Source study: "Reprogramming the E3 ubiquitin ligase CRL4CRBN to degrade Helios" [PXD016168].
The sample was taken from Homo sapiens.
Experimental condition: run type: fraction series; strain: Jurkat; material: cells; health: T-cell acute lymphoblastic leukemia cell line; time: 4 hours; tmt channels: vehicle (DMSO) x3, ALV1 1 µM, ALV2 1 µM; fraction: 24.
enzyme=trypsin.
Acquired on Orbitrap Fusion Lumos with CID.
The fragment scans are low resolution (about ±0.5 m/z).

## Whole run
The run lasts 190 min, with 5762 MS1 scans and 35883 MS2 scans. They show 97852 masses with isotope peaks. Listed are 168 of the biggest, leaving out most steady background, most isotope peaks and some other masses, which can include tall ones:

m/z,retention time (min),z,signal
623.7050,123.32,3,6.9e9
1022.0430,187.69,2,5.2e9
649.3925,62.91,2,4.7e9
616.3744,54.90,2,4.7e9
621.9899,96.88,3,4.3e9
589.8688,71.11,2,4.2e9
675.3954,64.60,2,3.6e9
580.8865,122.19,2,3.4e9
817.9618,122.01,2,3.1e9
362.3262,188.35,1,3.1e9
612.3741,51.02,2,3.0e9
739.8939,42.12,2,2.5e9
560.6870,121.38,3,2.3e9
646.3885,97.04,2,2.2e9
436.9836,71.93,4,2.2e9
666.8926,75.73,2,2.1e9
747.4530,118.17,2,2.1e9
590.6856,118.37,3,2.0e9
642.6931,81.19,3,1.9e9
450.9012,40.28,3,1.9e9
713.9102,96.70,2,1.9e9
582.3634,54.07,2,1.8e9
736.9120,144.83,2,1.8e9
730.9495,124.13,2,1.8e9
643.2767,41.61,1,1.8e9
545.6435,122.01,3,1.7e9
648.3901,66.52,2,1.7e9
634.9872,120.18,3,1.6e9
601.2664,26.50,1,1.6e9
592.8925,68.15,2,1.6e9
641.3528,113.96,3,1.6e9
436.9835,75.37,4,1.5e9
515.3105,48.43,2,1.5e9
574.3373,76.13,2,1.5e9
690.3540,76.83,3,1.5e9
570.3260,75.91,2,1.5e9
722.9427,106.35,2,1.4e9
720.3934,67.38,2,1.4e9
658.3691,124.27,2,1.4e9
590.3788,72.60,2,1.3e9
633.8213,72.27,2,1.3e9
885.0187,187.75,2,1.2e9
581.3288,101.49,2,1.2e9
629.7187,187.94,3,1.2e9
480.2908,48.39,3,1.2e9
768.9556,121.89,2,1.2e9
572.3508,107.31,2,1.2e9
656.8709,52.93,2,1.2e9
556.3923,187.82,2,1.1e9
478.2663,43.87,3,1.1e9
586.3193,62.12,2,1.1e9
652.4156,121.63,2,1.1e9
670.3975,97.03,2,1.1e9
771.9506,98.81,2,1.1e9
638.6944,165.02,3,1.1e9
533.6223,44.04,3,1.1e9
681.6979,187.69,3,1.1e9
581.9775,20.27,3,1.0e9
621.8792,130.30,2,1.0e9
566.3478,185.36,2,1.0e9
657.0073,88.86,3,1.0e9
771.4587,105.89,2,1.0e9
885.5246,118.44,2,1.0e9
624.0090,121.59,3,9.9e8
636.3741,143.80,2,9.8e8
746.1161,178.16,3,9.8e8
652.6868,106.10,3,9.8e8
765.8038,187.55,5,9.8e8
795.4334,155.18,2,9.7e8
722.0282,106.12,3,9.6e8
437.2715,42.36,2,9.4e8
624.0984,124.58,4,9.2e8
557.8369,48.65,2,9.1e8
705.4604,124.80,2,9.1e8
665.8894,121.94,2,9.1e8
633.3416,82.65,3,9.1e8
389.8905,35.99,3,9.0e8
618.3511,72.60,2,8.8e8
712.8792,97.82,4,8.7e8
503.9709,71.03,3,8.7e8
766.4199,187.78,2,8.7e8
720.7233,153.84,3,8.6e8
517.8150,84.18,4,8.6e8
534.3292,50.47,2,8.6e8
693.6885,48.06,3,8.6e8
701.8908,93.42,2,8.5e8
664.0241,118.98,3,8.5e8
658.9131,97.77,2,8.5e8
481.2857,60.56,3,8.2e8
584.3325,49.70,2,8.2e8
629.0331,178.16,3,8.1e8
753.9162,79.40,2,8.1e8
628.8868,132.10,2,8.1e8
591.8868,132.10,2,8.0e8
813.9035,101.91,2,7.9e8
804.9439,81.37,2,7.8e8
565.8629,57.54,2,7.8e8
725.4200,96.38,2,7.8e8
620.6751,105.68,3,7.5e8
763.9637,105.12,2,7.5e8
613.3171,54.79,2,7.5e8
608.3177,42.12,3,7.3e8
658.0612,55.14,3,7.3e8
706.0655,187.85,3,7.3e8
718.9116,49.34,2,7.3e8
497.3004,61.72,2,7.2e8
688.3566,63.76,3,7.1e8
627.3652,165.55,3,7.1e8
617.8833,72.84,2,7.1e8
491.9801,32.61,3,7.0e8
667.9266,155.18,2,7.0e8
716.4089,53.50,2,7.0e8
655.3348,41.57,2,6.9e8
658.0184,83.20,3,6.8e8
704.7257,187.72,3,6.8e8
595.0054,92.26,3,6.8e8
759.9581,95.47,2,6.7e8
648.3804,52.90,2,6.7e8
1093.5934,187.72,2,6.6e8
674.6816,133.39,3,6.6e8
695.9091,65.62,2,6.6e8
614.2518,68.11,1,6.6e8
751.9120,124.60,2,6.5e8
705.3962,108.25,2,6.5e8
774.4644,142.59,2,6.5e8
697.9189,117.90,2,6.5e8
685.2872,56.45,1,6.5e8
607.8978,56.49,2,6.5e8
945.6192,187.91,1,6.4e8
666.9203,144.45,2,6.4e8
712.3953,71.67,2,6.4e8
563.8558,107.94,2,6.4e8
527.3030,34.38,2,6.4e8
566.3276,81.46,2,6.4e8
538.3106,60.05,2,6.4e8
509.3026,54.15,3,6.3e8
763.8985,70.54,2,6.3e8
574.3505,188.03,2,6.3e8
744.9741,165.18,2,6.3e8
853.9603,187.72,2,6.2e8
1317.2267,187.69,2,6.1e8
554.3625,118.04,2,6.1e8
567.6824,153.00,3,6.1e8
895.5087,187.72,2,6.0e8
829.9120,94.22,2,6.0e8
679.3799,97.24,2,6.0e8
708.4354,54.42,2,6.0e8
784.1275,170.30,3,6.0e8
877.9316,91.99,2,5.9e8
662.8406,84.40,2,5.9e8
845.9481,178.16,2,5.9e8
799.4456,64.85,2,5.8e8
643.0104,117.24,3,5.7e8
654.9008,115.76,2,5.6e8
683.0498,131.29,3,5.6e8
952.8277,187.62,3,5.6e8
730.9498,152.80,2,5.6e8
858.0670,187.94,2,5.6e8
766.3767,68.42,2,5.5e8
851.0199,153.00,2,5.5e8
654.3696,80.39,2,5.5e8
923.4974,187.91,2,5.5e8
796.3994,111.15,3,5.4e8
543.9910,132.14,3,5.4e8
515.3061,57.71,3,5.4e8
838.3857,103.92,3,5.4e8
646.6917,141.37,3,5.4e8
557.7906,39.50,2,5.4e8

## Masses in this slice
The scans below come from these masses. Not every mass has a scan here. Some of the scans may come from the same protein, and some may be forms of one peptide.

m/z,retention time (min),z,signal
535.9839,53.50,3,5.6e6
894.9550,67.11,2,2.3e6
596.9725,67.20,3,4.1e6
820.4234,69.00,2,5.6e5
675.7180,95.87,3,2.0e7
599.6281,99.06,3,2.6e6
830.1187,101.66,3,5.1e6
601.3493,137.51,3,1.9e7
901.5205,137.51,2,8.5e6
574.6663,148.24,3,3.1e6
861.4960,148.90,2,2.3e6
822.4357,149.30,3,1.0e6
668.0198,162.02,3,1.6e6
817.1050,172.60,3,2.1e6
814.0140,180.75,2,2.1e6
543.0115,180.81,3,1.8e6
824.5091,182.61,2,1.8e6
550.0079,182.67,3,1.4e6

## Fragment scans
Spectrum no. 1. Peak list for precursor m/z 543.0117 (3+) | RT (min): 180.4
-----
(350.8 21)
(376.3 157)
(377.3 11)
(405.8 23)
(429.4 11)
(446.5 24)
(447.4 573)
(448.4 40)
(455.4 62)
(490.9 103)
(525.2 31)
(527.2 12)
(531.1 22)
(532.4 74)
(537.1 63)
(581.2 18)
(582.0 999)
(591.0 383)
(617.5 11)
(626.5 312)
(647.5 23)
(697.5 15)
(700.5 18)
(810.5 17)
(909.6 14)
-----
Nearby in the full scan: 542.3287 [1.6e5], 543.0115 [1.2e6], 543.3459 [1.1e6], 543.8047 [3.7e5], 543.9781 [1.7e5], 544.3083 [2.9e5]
Top candidate: (tmt)-GPALELVATVAK(tmt)
P(correct): 99%
From: Separin (ESPL1, Q14674)
Peak labels: 376.3 is y1, 447.4 is y2, 647.5 is y4, 697.5 is b5, 810.5 is b6, 405.8 is b6^2, 909.6 is b7, 490.9 is b8^2, 591.0 is b10^2, 626.5 is b11^2, 446.5 is b7-H2O^2, 532.4 is b9-H2O^2, 582.0 is b10-H2O^2, 537.1 is parent-H2O^3, 377.3 is y1 M+1, 448.4 is y2 M+1

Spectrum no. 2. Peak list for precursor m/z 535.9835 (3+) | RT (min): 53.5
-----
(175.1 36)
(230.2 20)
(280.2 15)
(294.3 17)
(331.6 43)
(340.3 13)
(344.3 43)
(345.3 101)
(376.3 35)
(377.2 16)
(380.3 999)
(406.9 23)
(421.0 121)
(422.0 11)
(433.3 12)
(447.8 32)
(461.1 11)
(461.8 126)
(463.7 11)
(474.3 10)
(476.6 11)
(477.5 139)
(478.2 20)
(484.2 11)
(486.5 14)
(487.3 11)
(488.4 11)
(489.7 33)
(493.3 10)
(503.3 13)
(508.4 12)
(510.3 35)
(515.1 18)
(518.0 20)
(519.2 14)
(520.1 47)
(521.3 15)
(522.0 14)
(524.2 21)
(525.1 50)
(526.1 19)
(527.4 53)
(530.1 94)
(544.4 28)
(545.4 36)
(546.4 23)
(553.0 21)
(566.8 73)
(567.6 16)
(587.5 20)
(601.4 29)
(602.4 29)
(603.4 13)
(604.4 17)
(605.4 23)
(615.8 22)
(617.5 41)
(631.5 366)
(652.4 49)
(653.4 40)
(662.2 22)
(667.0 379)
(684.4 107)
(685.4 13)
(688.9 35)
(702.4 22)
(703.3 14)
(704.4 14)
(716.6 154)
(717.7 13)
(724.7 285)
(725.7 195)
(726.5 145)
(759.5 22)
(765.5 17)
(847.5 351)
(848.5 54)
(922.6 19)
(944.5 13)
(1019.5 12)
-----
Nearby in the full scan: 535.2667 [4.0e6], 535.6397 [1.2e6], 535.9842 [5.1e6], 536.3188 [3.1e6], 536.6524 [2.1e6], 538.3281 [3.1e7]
Top candidate: (tmt)-K(tmt)GDYPLEAVR
P(correct): 99%
From: Pyruvate kinase PKM (PKM, P14618)
Peak labels: 175.1 is y1, 345.3 is y3, 684.4 is y6, 847.5 is y7, 759.5 is b3, 380.3 is b3^2, 461.8 is b4^2, 566.8 is b6^2, 631.5 is b7^2, 667.0 is b8^2, 716.6 is b9^2, 530.1 is parent-H2O^3, 685.4 is y6 M+1, 848.5 is y7 M+1

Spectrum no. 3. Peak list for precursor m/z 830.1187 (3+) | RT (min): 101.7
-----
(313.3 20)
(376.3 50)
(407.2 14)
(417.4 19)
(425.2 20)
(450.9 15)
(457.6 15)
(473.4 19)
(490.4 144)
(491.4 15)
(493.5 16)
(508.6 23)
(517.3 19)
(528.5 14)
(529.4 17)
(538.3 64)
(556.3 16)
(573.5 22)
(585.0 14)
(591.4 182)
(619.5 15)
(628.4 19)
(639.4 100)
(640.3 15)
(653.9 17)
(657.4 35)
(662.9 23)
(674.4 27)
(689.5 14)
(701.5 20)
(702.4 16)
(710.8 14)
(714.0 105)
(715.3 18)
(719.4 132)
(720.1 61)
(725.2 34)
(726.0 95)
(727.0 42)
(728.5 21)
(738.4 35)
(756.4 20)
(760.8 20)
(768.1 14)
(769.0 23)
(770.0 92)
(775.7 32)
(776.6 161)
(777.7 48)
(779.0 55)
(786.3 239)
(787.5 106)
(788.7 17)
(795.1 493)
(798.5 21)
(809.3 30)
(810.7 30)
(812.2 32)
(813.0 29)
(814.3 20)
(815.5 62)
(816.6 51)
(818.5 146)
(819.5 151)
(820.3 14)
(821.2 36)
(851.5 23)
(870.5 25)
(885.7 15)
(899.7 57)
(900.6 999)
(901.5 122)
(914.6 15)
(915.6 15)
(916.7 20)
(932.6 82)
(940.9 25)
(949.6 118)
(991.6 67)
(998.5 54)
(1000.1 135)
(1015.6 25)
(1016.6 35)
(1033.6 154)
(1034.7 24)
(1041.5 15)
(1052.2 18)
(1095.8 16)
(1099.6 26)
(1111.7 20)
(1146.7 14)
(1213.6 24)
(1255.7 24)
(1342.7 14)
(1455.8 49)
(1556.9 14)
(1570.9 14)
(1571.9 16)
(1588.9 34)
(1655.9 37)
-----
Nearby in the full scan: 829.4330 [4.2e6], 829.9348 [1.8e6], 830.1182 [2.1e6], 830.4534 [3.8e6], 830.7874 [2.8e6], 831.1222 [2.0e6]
Top candidate: (tmt)-NDTNLIPNGSSITVNQTNK(tmt)
P(correct): 99%
From: E3 ISG15--protein ligase HERC5 (HERC5, Q9UII4)
Peak labels: 376.3 is y1, 490.4 is y2, 591.4 is y3, 719.4 is y4, 932.6 is y6, 1033.6 is y7, 1588.9 is y13, 795.1 is y13^2, 851.5 is y14^2, 674.4 is b4, 900.6 is b6, 1255.7 is b10, 1455.8 is b12, 728.5 is b12^2, 1556.9 is b13, 779.0 is b13^2, 1655.9 is b14, 949.6 is b16^2, 1000.1 is b17^2, 573.5 is y3-H2O, 701.5 is y4-H2O, 815.5 is y5-H2O, 1016.6 is y7-NH3, 786.3 is y13-H2O^2, 657.4 is b4-NH3, 662.9 is b11-H2O^2, 770.0 is b13-H2O^2, 819.5 is b14-H2O^2, 491.4 is y2 M+1, 901.5 is b6 M+1, 1034.7 is y7 M+1

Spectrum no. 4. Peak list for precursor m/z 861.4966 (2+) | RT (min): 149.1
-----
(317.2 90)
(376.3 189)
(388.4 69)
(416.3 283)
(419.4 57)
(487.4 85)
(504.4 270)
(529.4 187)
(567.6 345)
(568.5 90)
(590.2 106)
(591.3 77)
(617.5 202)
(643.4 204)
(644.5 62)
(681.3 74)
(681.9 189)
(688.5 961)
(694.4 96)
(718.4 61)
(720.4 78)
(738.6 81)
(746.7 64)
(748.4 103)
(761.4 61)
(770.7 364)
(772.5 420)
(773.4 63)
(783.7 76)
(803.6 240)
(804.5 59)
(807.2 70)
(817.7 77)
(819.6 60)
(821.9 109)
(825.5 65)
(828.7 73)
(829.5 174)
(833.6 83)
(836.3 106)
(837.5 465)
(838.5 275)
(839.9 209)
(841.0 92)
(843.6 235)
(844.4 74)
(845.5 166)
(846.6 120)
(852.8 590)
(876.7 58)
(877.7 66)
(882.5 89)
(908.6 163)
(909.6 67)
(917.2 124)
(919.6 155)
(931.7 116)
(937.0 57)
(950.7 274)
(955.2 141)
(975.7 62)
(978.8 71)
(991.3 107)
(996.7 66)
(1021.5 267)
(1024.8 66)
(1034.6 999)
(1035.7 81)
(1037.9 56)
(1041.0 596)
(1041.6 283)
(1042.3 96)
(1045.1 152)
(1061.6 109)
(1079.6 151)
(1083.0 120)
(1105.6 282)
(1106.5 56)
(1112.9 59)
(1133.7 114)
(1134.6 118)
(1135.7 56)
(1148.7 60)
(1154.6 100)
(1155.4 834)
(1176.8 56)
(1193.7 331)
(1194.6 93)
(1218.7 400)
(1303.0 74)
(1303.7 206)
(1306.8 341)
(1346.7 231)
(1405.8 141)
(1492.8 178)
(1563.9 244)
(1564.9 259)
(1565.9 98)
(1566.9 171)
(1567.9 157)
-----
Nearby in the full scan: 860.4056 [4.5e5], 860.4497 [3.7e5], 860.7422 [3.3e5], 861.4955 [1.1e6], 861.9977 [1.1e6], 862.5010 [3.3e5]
Top candidate: (tmt)-SVLNEFDAIQK(tmt)
P(correct): 99%
From: Separin (ESPL1, Q14674)
Peak labels: 376.3 is y1, 504.4 is y2, 617.5 is y3, 688.5 is y4, 803.6 is y5, 950.7 is y6, 1079.6 is y7, 1193.7 is y8, 1306.8 is y9, 1405.8 is y10, 317.2 is b1, 416.3 is b2, 529.4 is b3, 643.4 is b4, 772.5 is b5, 919.6 is b6, 1034.6 is b7, 1105.6 is b8, 1218.7 is b9, 1346.7 is b10, 1176.8 is y8-NH3, 388.4 is a2, 852.8 is parent-H2O^2, 644.5 is b4 M+1, 773.4 is b5 M+1, 804.5 is y5 M+1, 1035.7 is b7 M+1, 1106.5 is b8 M+1, 1194.6 is y8 M+1

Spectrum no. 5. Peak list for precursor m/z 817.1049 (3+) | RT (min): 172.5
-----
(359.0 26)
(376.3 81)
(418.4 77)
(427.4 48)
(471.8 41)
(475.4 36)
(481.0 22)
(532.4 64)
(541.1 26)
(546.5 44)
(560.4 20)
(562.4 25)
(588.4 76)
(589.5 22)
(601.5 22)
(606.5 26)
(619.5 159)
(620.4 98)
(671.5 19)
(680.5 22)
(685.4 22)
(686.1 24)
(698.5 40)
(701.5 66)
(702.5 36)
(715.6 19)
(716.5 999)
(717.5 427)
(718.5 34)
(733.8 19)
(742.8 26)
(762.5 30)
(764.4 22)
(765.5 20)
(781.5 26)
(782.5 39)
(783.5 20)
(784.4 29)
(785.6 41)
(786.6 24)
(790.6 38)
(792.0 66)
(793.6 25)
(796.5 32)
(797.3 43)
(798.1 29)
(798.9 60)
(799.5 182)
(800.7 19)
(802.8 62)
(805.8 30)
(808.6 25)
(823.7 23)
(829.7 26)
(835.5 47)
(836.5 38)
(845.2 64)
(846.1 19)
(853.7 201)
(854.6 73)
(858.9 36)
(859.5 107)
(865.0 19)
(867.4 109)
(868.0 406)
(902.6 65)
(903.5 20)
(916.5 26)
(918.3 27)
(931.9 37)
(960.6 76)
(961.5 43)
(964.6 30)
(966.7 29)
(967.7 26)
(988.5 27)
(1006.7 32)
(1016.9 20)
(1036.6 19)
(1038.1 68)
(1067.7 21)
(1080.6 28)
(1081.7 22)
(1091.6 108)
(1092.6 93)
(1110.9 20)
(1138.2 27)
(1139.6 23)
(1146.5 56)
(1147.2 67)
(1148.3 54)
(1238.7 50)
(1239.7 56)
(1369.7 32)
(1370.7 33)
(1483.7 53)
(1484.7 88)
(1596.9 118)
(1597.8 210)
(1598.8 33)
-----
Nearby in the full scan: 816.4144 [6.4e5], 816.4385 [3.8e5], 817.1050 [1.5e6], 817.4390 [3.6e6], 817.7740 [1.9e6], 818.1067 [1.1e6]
Top candidate: (tmt)-STGLLDSGMFMNIHPSGVK(tmt)
P(correct): 99%
From: Nuclear receptor subfamily 2 group C member 1 (NR2C1, P13056)
Peak labels: 376.3 is y1, 532.4 is y3, 619.5 is y4, 716.5 is y5, 853.7 is y6, 966.7 is y7, 1080.6 is y8, 606.5 is y9^2, 418.4 is b2, 588.4 is b4, 701.5 is b5, 960.6 is b8, 1091.6 is b9, 1238.7 is b10, 1369.7 is b11, 685.4 is b11^2, 1483.7 is b12, 1596.9 is b13, 867.4 is b14^2, 601.5 is y4-H2O, 698.5 is y5-H2O, 835.5 is y6-H2O, 589.5 is b4 M+1, 702.5 is b5 M+1, 717.5 is y5 M+1, 854.6 is y6 M+1, 961.5 is b8 M+1, 1081.7 is y8 M+1, 1092.6 is b9 M+1, 1370.7 is b11 M+1

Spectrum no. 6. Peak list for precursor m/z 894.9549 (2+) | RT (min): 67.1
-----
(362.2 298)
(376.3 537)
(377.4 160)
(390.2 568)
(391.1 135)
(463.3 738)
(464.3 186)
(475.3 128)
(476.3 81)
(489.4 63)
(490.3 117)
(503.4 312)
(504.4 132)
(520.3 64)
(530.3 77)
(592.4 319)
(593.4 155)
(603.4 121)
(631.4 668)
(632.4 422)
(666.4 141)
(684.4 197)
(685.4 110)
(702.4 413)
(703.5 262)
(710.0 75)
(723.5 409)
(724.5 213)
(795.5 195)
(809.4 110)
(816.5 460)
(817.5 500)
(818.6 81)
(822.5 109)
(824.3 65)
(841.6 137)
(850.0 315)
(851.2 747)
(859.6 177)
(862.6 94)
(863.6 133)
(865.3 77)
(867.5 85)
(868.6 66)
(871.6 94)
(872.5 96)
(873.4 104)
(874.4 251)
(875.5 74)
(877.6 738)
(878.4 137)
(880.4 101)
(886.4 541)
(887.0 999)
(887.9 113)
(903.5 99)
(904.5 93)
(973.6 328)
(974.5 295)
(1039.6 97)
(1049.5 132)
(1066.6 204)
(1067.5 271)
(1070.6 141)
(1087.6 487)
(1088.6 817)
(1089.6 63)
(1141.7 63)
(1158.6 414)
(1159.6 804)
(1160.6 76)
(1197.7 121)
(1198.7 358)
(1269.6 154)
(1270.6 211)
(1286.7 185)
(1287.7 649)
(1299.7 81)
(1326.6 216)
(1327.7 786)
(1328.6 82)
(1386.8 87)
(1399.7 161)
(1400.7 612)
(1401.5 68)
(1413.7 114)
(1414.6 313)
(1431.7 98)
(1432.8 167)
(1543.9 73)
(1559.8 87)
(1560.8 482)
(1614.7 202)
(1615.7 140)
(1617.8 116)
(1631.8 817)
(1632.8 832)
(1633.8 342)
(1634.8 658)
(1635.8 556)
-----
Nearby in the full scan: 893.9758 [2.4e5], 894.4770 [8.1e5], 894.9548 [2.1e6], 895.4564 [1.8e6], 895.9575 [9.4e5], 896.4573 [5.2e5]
Top candidate: (tmt)-C(cam)LQANSYMESK(tmt)
P(correct): 99%
From: Cx9C motif-containing protein 4 (CMC4, P56277)
Peak labels: 376.3 is y1, 463.3 is y2, 592.4 is y3, 723.5 is y4, 973.6 is y6, 1087.6 is y7, 1158.6 is y8, 1286.7 is y9, 1399.7 is y10, 390.2 is b1, 503.4 is b2, 631.4 is b3, 702.4 is b4, 816.5 is b5, 903.5 is b6, 1066.6 is b7, 1326.6 is b9, 1413.7 is b10, 1141.7 is y8-NH3, 1269.6 is y9-NH3, 684.4 is b4-H2O, 1049.5 is b7-NH3, 362.2 is a1, 475.3 is a2, 603.4 is a3, 377.4 is y1 M+1, 391.1 is b1 M+1, 464.3 is y2 M+1, 504.4 is b2 M+1, 593.4 is y3 M+1, 724.5 is y4 M+1

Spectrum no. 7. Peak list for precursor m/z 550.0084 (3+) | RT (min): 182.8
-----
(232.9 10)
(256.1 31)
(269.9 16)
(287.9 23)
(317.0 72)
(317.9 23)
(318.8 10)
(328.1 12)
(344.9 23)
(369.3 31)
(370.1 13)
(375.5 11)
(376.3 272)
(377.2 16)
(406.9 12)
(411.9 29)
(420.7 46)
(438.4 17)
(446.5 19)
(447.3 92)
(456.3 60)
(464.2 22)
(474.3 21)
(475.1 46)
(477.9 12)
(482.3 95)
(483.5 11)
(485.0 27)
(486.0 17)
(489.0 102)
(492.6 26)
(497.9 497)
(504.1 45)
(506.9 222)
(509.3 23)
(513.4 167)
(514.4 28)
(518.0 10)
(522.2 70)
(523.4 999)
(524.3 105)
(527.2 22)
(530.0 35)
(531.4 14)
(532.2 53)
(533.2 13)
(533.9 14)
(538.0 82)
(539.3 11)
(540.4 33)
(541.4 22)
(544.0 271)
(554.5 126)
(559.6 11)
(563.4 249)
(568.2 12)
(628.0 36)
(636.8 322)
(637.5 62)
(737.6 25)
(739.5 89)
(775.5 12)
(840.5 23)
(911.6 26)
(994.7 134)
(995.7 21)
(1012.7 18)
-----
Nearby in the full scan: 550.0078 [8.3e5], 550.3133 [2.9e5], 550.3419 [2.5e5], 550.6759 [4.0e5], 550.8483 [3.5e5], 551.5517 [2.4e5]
Top candidate: (tmt)-GIIPETATLFK(tmt)
P(correct): 99%
From: Phosphatidylinositol 3-kinase catalytic subunit type 3 (PIK3C3, Q8NEB9)
Peak labels: 376.3 is y1, 523.4 is y2, 737.6 is y4, 369.3 is y4^2, 513.4 is b3, 739.5 is b5, 840.5 is b6, 420.7 is b6^2, 911.6 is b7, 456.3 is b7^2, 506.9 is b8^2, 563.4 is b9^2, 636.8 is b10^2, 411.9 is b6-H2O^2, 447.3 is b7-H2O^2, 994.7 is b8-H2O, 497.9 is b8-H2O^2, 554.5 is b9-H2O^2, 628.0 is b10-H2O^2, 544.0 is parent-H2O^3, 377.2 is y1 M+1, 514.4 is b3 M+1, 524.3 is y2 M+1, 995.7 is b8-H2O M+1

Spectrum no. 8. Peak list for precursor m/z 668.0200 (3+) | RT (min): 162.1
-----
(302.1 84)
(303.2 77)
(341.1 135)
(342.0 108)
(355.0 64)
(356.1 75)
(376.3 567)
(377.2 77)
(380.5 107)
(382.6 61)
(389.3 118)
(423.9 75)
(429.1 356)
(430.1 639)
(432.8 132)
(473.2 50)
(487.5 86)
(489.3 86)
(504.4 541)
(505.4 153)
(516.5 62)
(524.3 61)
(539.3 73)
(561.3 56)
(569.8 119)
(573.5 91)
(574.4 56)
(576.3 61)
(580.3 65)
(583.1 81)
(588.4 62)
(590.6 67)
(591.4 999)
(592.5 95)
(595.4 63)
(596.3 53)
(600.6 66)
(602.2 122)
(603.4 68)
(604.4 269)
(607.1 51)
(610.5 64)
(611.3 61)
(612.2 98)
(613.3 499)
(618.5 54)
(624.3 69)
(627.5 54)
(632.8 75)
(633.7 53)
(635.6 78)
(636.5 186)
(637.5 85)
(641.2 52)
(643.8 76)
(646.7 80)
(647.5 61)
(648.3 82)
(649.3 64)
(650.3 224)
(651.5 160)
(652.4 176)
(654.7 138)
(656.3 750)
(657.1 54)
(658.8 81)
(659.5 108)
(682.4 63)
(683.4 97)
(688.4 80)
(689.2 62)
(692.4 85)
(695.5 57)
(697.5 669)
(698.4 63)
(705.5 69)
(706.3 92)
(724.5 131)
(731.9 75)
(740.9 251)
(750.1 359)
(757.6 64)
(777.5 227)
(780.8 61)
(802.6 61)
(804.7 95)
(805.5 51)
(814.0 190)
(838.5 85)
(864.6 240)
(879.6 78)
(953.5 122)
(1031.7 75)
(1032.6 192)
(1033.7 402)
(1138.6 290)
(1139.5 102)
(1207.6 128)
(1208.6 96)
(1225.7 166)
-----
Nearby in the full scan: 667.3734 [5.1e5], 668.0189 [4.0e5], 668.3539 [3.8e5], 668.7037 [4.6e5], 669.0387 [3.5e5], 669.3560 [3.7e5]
Top candidate: (tmt)-FFSLNDGQSWSQK(tmt)
P(correct): 99%
From: Nuclear receptor coactivator 3 (NCOA3, Q9Y6Q9)
Peak labels: 376.3 is y1, 504.4 is y2, 591.4 is y3, 777.5 is y4, 389.3 is y4^2, 864.6 is y5, 432.8 is y5^2, 583.1 is y8^2, 524.3 is b2, 724.5 is b4, 838.5 is b5, 953.5 is b6, 1138.6 is b8, 569.8 is b8^2, 1225.7 is b9, 613.3 is b9^2, 750.1 is b11^2, 1032.6 is y7-NH3, 1207.6 is b9-H2O, 604.4 is b9-H2O^2, 697.5 is b10-H2O^2, 740.9 is b11-H2O^2, 505.4 is y2 M+1, 592.5 is y3 M+1, 1139.5 is b8 M+1, 1208.6 is b9-H2O M+1

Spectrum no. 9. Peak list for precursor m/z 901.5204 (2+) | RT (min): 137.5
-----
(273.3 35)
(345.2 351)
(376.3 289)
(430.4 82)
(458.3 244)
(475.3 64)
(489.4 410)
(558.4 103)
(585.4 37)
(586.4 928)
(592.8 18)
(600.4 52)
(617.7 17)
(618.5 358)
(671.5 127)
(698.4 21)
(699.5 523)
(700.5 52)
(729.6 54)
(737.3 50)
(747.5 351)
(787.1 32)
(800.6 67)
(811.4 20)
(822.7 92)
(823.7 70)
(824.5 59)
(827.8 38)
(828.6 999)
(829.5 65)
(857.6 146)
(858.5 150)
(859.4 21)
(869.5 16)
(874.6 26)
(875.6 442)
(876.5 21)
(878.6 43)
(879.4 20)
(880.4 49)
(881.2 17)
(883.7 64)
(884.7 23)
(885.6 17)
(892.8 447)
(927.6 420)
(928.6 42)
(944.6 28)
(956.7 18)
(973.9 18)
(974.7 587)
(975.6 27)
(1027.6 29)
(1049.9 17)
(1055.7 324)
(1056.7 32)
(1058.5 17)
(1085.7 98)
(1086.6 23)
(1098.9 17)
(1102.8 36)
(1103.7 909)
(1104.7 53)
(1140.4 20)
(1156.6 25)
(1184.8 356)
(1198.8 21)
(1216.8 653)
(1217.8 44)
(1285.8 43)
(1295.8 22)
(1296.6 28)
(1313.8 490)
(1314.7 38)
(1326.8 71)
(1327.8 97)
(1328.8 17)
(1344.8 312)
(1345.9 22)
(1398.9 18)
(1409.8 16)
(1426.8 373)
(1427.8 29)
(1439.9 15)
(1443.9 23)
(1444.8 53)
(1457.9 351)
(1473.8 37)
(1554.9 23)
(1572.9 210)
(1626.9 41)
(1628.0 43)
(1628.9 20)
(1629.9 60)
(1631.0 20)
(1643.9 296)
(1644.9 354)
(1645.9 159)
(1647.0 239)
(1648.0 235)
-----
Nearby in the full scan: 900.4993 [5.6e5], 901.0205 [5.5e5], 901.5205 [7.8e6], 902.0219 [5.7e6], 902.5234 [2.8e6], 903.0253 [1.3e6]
Top candidate: (tmt)-DLQIEVQEELK(tmt)
P(correct): 99%
From: Nucleosome-remodeling factor subunit BPTF (BPTF, Q12830)
Peak labels: 376.3 is y1, 489.4 is y2, 618.5 is y3, 747.5 is y4, 875.6 is y5, 974.7 is y6, 1103.7 is y7, 1216.8 is y8, 1344.8 is y9, 1457.9 is y10, 345.2 is b1, 458.3 is b2, 586.4 is b3, 699.5 is b4, 828.6 is b5, 927.6 is b6, 1055.7 is b7, 1184.8 is b8, 1313.8 is b9, 1426.8 is b10, 600.4 is y3-H2O, 857.6 is y5-H2O, 858.5 is y5-NH3, 956.7 is y6-H2O, 1085.7 is y7-H2O, 1198.8 is y8-H2O, 1326.8 is y9-H2O, 1327.8 is y9-NH3, 1439.9 is y10-H2O, 1295.8 is b9-H2O, 1296.6 is b9-NH3, 1409.8 is b10-NH3, 430.4 is a2, 558.4 is a3, 671.5 is a4, 800.6 is a5, 1027.6 is a7, 1285.8 is a9, 892.8 is parent-H2O^2, 700.5 is b4 M+1, 829.5 is b5 M+1, 859.4 is y5-NH3 M+1, 876.5 is y5 M+1, 928.6 is b6 M+1, 975.6 is y6 M+1, 1056.7 is b7 M+1, 1104.7 is y7 M+1, 1217.8 is y8 M+1, 1314.7 is b9 M+1, 1328.8 is y9-NH3 M+1, 1345.9 is y9 M+1, 1427.8 is b10 M+1

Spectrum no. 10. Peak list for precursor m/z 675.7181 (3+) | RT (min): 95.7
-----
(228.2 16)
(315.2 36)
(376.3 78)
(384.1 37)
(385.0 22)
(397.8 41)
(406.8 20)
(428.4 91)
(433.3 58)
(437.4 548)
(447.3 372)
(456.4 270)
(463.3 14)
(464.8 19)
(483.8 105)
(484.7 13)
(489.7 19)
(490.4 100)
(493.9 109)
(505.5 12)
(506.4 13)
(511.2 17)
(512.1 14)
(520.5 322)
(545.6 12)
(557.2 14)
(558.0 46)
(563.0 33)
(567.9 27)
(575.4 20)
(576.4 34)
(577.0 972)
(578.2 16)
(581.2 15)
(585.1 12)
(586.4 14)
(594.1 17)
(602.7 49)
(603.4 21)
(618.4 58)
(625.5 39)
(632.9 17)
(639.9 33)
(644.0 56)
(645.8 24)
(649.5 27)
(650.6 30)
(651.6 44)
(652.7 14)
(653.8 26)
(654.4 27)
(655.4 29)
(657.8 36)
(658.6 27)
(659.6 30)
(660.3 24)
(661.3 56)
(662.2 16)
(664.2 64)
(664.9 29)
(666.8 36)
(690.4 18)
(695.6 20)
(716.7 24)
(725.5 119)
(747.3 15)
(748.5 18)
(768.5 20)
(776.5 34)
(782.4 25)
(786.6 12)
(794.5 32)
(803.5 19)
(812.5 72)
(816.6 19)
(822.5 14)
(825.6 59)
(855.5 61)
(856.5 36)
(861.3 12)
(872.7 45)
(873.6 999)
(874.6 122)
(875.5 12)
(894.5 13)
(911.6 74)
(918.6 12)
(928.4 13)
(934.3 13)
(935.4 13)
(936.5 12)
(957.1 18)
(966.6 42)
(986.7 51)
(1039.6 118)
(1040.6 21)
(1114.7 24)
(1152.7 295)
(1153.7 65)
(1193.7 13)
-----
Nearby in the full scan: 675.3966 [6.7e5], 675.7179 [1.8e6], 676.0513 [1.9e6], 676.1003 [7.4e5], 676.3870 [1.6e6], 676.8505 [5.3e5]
Top candidate: (tmt)-DSPPVSVQIPTGQNK(tmt)
P(correct): 99%
From: Separin (ESPL1, Q14674)
Peak labels: 376.3 is y1, 490.4 is y2, 618.4 is y3, 776.5 is y5, 873.6 is y6, 437.4 is y6^2, 986.7 is y7, 493.9 is y7^2, 1114.7 is y8, 558.0 is y8^2, 725.5 is b5, 812.5 is b6, 911.6 is b7, 456.4 is b7^2, 1039.6 is b8, 520.5 is b8^2, 1152.7 is b9, 577.0 is b9^2, 625.5 is b10^2, 825.6 is b14^2, 855.5 is y6-H2O, 794.5 is b6-H2O, 447.3 is b7-H2O^2, 567.9 is b9-H2O^2, 874.6 is y6 M+1, 1040.6 is b8 M+1, 1153.7 is b9 M+1

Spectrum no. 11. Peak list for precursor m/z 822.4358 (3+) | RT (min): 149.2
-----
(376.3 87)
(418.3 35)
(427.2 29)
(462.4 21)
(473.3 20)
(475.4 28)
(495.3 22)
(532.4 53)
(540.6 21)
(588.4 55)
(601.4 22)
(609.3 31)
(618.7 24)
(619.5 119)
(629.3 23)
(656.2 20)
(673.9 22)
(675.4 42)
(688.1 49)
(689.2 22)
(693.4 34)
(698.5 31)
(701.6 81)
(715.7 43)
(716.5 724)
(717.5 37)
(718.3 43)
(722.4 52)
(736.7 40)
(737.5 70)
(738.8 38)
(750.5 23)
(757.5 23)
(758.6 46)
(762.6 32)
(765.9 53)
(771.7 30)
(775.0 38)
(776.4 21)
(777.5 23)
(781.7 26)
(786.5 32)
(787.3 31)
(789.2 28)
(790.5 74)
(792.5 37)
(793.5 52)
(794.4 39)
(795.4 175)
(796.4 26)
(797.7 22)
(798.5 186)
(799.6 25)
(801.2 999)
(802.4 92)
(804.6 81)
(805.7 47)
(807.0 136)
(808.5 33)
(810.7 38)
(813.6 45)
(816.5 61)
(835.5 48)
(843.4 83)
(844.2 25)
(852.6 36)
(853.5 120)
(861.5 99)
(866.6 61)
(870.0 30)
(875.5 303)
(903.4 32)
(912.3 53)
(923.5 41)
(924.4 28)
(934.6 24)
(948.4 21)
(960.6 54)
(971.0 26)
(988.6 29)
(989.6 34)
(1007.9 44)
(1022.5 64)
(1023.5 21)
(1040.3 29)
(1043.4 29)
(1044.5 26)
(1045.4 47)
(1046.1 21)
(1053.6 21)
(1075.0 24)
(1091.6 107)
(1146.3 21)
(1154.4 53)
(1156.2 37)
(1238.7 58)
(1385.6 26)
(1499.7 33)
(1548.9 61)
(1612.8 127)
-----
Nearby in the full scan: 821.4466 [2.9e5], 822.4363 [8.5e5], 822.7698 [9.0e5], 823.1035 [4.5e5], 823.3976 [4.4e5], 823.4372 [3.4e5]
Relative to scan 5, the neutral mass is about 15.99 Da heavier. The peaks in common include scan 5's b8, b9, b10, y1, y3, y4, y5 and y6. Shifted by that mass, divided by the ion's charge: scan 5's b11 to 1385.6, b11^2 to 693.4, b12 to 1499.7, b13 to 1612.8, b14^2 to 875.5.
Top candidate: (tmt)-STGLLDSGMFM(ox)NIHPSGVK(tmt)
P(correct): 98%
From: Nuclear receptor subfamily 2 group C member 1 (NR2C1, P13056)
Peak labels: 376.3 is y1, 532.4 is y3, 619.5 is y4, 716.5 is y5, 853.5 is y6, 688.1 is y10^2, 418.3 is b2, 588.4 is b4, 701.6 is b5, 960.6 is b8, 1091.6 is b9, 1238.7 is b10, 1385.6 is b11, 693.4 is b11^2, 1499.7 is b12, 1612.8 is b13, 807.0 is b13^2, 875.5 is b14^2, 698.5 is y5-H2O, 798.5 is b6-H2O, 717.5 is y5 M+1, 799.6 is b6-H2O M+1

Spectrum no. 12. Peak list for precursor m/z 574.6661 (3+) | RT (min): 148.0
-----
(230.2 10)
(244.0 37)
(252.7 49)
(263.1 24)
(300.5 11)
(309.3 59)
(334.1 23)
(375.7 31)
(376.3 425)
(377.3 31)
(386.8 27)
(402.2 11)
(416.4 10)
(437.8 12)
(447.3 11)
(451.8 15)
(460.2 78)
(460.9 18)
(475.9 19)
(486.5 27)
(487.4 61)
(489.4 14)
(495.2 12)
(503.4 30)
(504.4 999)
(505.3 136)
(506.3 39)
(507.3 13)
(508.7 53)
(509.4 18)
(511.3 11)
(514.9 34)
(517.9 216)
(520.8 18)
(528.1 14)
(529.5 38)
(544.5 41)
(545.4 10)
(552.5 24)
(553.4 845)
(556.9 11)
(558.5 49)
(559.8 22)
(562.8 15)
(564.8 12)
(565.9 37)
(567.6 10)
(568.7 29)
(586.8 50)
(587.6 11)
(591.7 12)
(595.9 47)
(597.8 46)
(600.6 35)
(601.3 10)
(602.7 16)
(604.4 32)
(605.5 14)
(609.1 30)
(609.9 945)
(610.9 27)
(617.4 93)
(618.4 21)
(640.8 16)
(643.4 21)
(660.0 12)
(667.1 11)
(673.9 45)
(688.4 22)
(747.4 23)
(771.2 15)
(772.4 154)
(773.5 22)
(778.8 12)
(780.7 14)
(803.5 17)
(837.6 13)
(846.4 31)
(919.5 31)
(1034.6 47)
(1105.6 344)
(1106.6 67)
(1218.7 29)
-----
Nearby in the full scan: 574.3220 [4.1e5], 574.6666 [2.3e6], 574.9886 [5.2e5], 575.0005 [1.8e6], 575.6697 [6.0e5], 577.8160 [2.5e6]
The same neutral mass as scan 4, in a different charge state. The peaks in common include that scan's b7, b8, b9, y1, y2, y3, y4 and y5.
Top candidate: (tmt)-SVLNEFDAIQK(tmt)
P(correct): 99%
From: Separin (ESPL1, Q14674)
Peak labels: 376.3 is y1, 504.4 is y2, 252.7 is y2^2, 617.4 is y3, 309.3 is y3^2, 688.4 is y4, 803.5 is y5, 529.5 is b3, 643.4 is b4, 772.4 is b5, 386.8 is b5^2, 919.5 is b6, 1034.6 is b7, 517.9 is b7^2, 1105.6 is b8, 553.4 is b8^2, 1218.7 is b9, 609.9 is b9^2, 673.9 is b10^2, 486.5 is y2-H2O, 487.4 is y2-NH3, 377.3 is y1 M+1, 505.3 is y2 M+1, 618.4 is y3 M+1, 773.5 is b5 M+1, 1106.6 is b8 M+1

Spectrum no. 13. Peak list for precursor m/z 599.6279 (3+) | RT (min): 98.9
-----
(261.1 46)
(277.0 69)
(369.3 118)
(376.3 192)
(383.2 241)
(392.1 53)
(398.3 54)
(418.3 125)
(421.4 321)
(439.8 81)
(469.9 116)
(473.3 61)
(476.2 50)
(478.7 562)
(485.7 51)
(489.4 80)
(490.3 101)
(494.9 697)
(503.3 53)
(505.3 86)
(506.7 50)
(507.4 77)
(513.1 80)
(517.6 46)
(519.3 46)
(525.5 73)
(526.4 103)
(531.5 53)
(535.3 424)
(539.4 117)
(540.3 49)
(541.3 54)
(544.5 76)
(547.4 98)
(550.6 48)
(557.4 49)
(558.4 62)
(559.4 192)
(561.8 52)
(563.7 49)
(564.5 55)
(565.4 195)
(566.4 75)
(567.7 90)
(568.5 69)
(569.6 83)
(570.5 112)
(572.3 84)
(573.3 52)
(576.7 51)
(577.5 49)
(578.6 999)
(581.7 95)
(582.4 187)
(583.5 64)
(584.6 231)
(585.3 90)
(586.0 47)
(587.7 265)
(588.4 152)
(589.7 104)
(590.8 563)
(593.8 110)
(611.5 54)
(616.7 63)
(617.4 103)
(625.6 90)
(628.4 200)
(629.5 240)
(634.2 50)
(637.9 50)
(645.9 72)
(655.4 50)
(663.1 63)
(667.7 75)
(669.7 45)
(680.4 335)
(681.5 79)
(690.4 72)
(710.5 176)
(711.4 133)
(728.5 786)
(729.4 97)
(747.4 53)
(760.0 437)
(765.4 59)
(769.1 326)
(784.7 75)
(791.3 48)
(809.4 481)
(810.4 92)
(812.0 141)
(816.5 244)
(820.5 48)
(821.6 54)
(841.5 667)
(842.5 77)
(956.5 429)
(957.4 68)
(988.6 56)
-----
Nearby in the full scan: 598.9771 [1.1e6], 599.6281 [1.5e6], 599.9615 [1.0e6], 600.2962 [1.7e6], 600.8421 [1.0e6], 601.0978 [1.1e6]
Top candidate: (tmt)-INGDVIM(ox)EDFNER
P(correct): 99%
From: Nucleosome-remodeling factor subunit BPTF (BPTF, Q12830)
Peak labels: 418.3 is y3, 565.4 is y4, 680.4 is y5, 809.4 is y6, 956.5 is y7, 478.7 is y7^2, 535.3 is y8^2, 629.5 is b4, 728.5 is b5, 841.5 is b6, 421.4 is b6^2, 988.6 is b7, 494.9 is b7^2, 559.4 is b8^2, 690.4 is b10^2, 812.0 is b12^2, 469.9 is y7-H2O^2, 710.5 is b5-H2O, 593.8 is parent-H2O^3, 566.4 is y4 M+1, 729.4 is b5 M+1, 810.4 is y6 M+1, 842.5 is b6 M+1, 957.4 is y7 M+1

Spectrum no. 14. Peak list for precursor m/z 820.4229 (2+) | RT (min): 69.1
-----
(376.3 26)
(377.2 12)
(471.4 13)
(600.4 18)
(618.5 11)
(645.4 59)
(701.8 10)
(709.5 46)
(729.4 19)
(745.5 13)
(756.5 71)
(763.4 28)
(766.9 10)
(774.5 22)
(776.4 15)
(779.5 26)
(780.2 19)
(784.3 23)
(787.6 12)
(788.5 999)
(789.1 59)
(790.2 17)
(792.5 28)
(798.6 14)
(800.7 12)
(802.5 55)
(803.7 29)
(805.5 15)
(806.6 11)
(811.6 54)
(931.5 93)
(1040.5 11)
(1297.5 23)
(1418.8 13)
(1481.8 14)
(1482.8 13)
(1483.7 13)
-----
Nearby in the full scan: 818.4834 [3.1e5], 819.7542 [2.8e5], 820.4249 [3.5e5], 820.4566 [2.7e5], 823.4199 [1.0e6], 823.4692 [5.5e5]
Top candidate: (tmt)-IQEESDM(ox)WK(tmt)
P(correct): 90%
From: Uncharacterized protein NKAPD1 (NKAPD1, Q6ZUT1)
Peak labels: 376.3 is y1, 709.5 is y3, 1297.5 is y8, 471.4 is b2, 600.4 is b3, 729.4 is b4, 931.5 is b6, 788.5 is a5, 811.6 is parent-H2O^2

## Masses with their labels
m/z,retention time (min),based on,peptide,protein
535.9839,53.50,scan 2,(tmt)-K(tmt)GDYPLEAVR,PKM
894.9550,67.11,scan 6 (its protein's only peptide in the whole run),(tmt)-C(cam)LQANSYMESK(tmt),CMC4 (rests on one peptide)
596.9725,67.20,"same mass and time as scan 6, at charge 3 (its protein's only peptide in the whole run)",(tmt)-C(cam)LQANSYMESK(tmt),CMC4 (rests on one peptide)
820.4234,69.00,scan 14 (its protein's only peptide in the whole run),(tmt)-IQEESDM(ox)WK(tmt),NKAPD1 (rests on one peptide)
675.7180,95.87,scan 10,(tmt)-DSPPVSVQIPTGQNK(tmt),ESPL1
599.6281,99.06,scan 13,(tmt)-INGDVIM(ox)EDFNER,BPTF
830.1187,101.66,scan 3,(tmt)-NDTNLIPNGSSITVNQTNK(tmt),HERC5
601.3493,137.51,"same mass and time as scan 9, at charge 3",(tmt)-DLQIEVQEELK(tmt),BPTF
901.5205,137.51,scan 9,(tmt)-DLQIEVQEELK(tmt),BPTF
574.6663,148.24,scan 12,(tmt)-SVLNEFDAIQK(tmt),ESPL1
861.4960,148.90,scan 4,(tmt)-SVLNEFDAIQK(tmt),ESPL1
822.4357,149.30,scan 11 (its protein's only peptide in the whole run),(tmt)-STGLLDSGMFM(ox)NIHPSGVK(tmt),NR2C1 (rests on one peptide)
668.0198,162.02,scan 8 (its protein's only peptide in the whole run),(tmt)-FFSLNDGQSWSQK(tmt),NCOA3 (rests on one peptide)
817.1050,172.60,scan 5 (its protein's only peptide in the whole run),(tmt)-STGLLDSGMFMNIHPSGVK(tmt),NR2C1 (rests on one peptide)
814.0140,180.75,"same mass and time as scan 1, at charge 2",(tmt)-GPALELVATVAK(tmt),ESPL1
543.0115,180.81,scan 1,(tmt)-GPALELVATVAK(tmt),ESPL1
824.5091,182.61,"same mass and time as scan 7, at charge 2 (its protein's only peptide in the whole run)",(tmt)-GIIPETATLFK(tmt),PIK3C3 (rests on one peptide)
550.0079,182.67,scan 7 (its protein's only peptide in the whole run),(tmt)-GIIPETATLFK(tmt),PIK3C3 (rests on one peptide)

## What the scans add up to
- Scans 1, 4, 10 and 12: 3 peptides of Separin (ESPL1, Q14674). These scans cover residues 1103-1114, 1733-1747 and 1752-1762 of its 2120 residues.
- Scans 9 and 13: 2 peptides of Nucleosome-remodeling factor subunit BPTF (BPTF, Q12830). These scans cover residues 1592-1604 and 2762-2772 of its 3046 residues.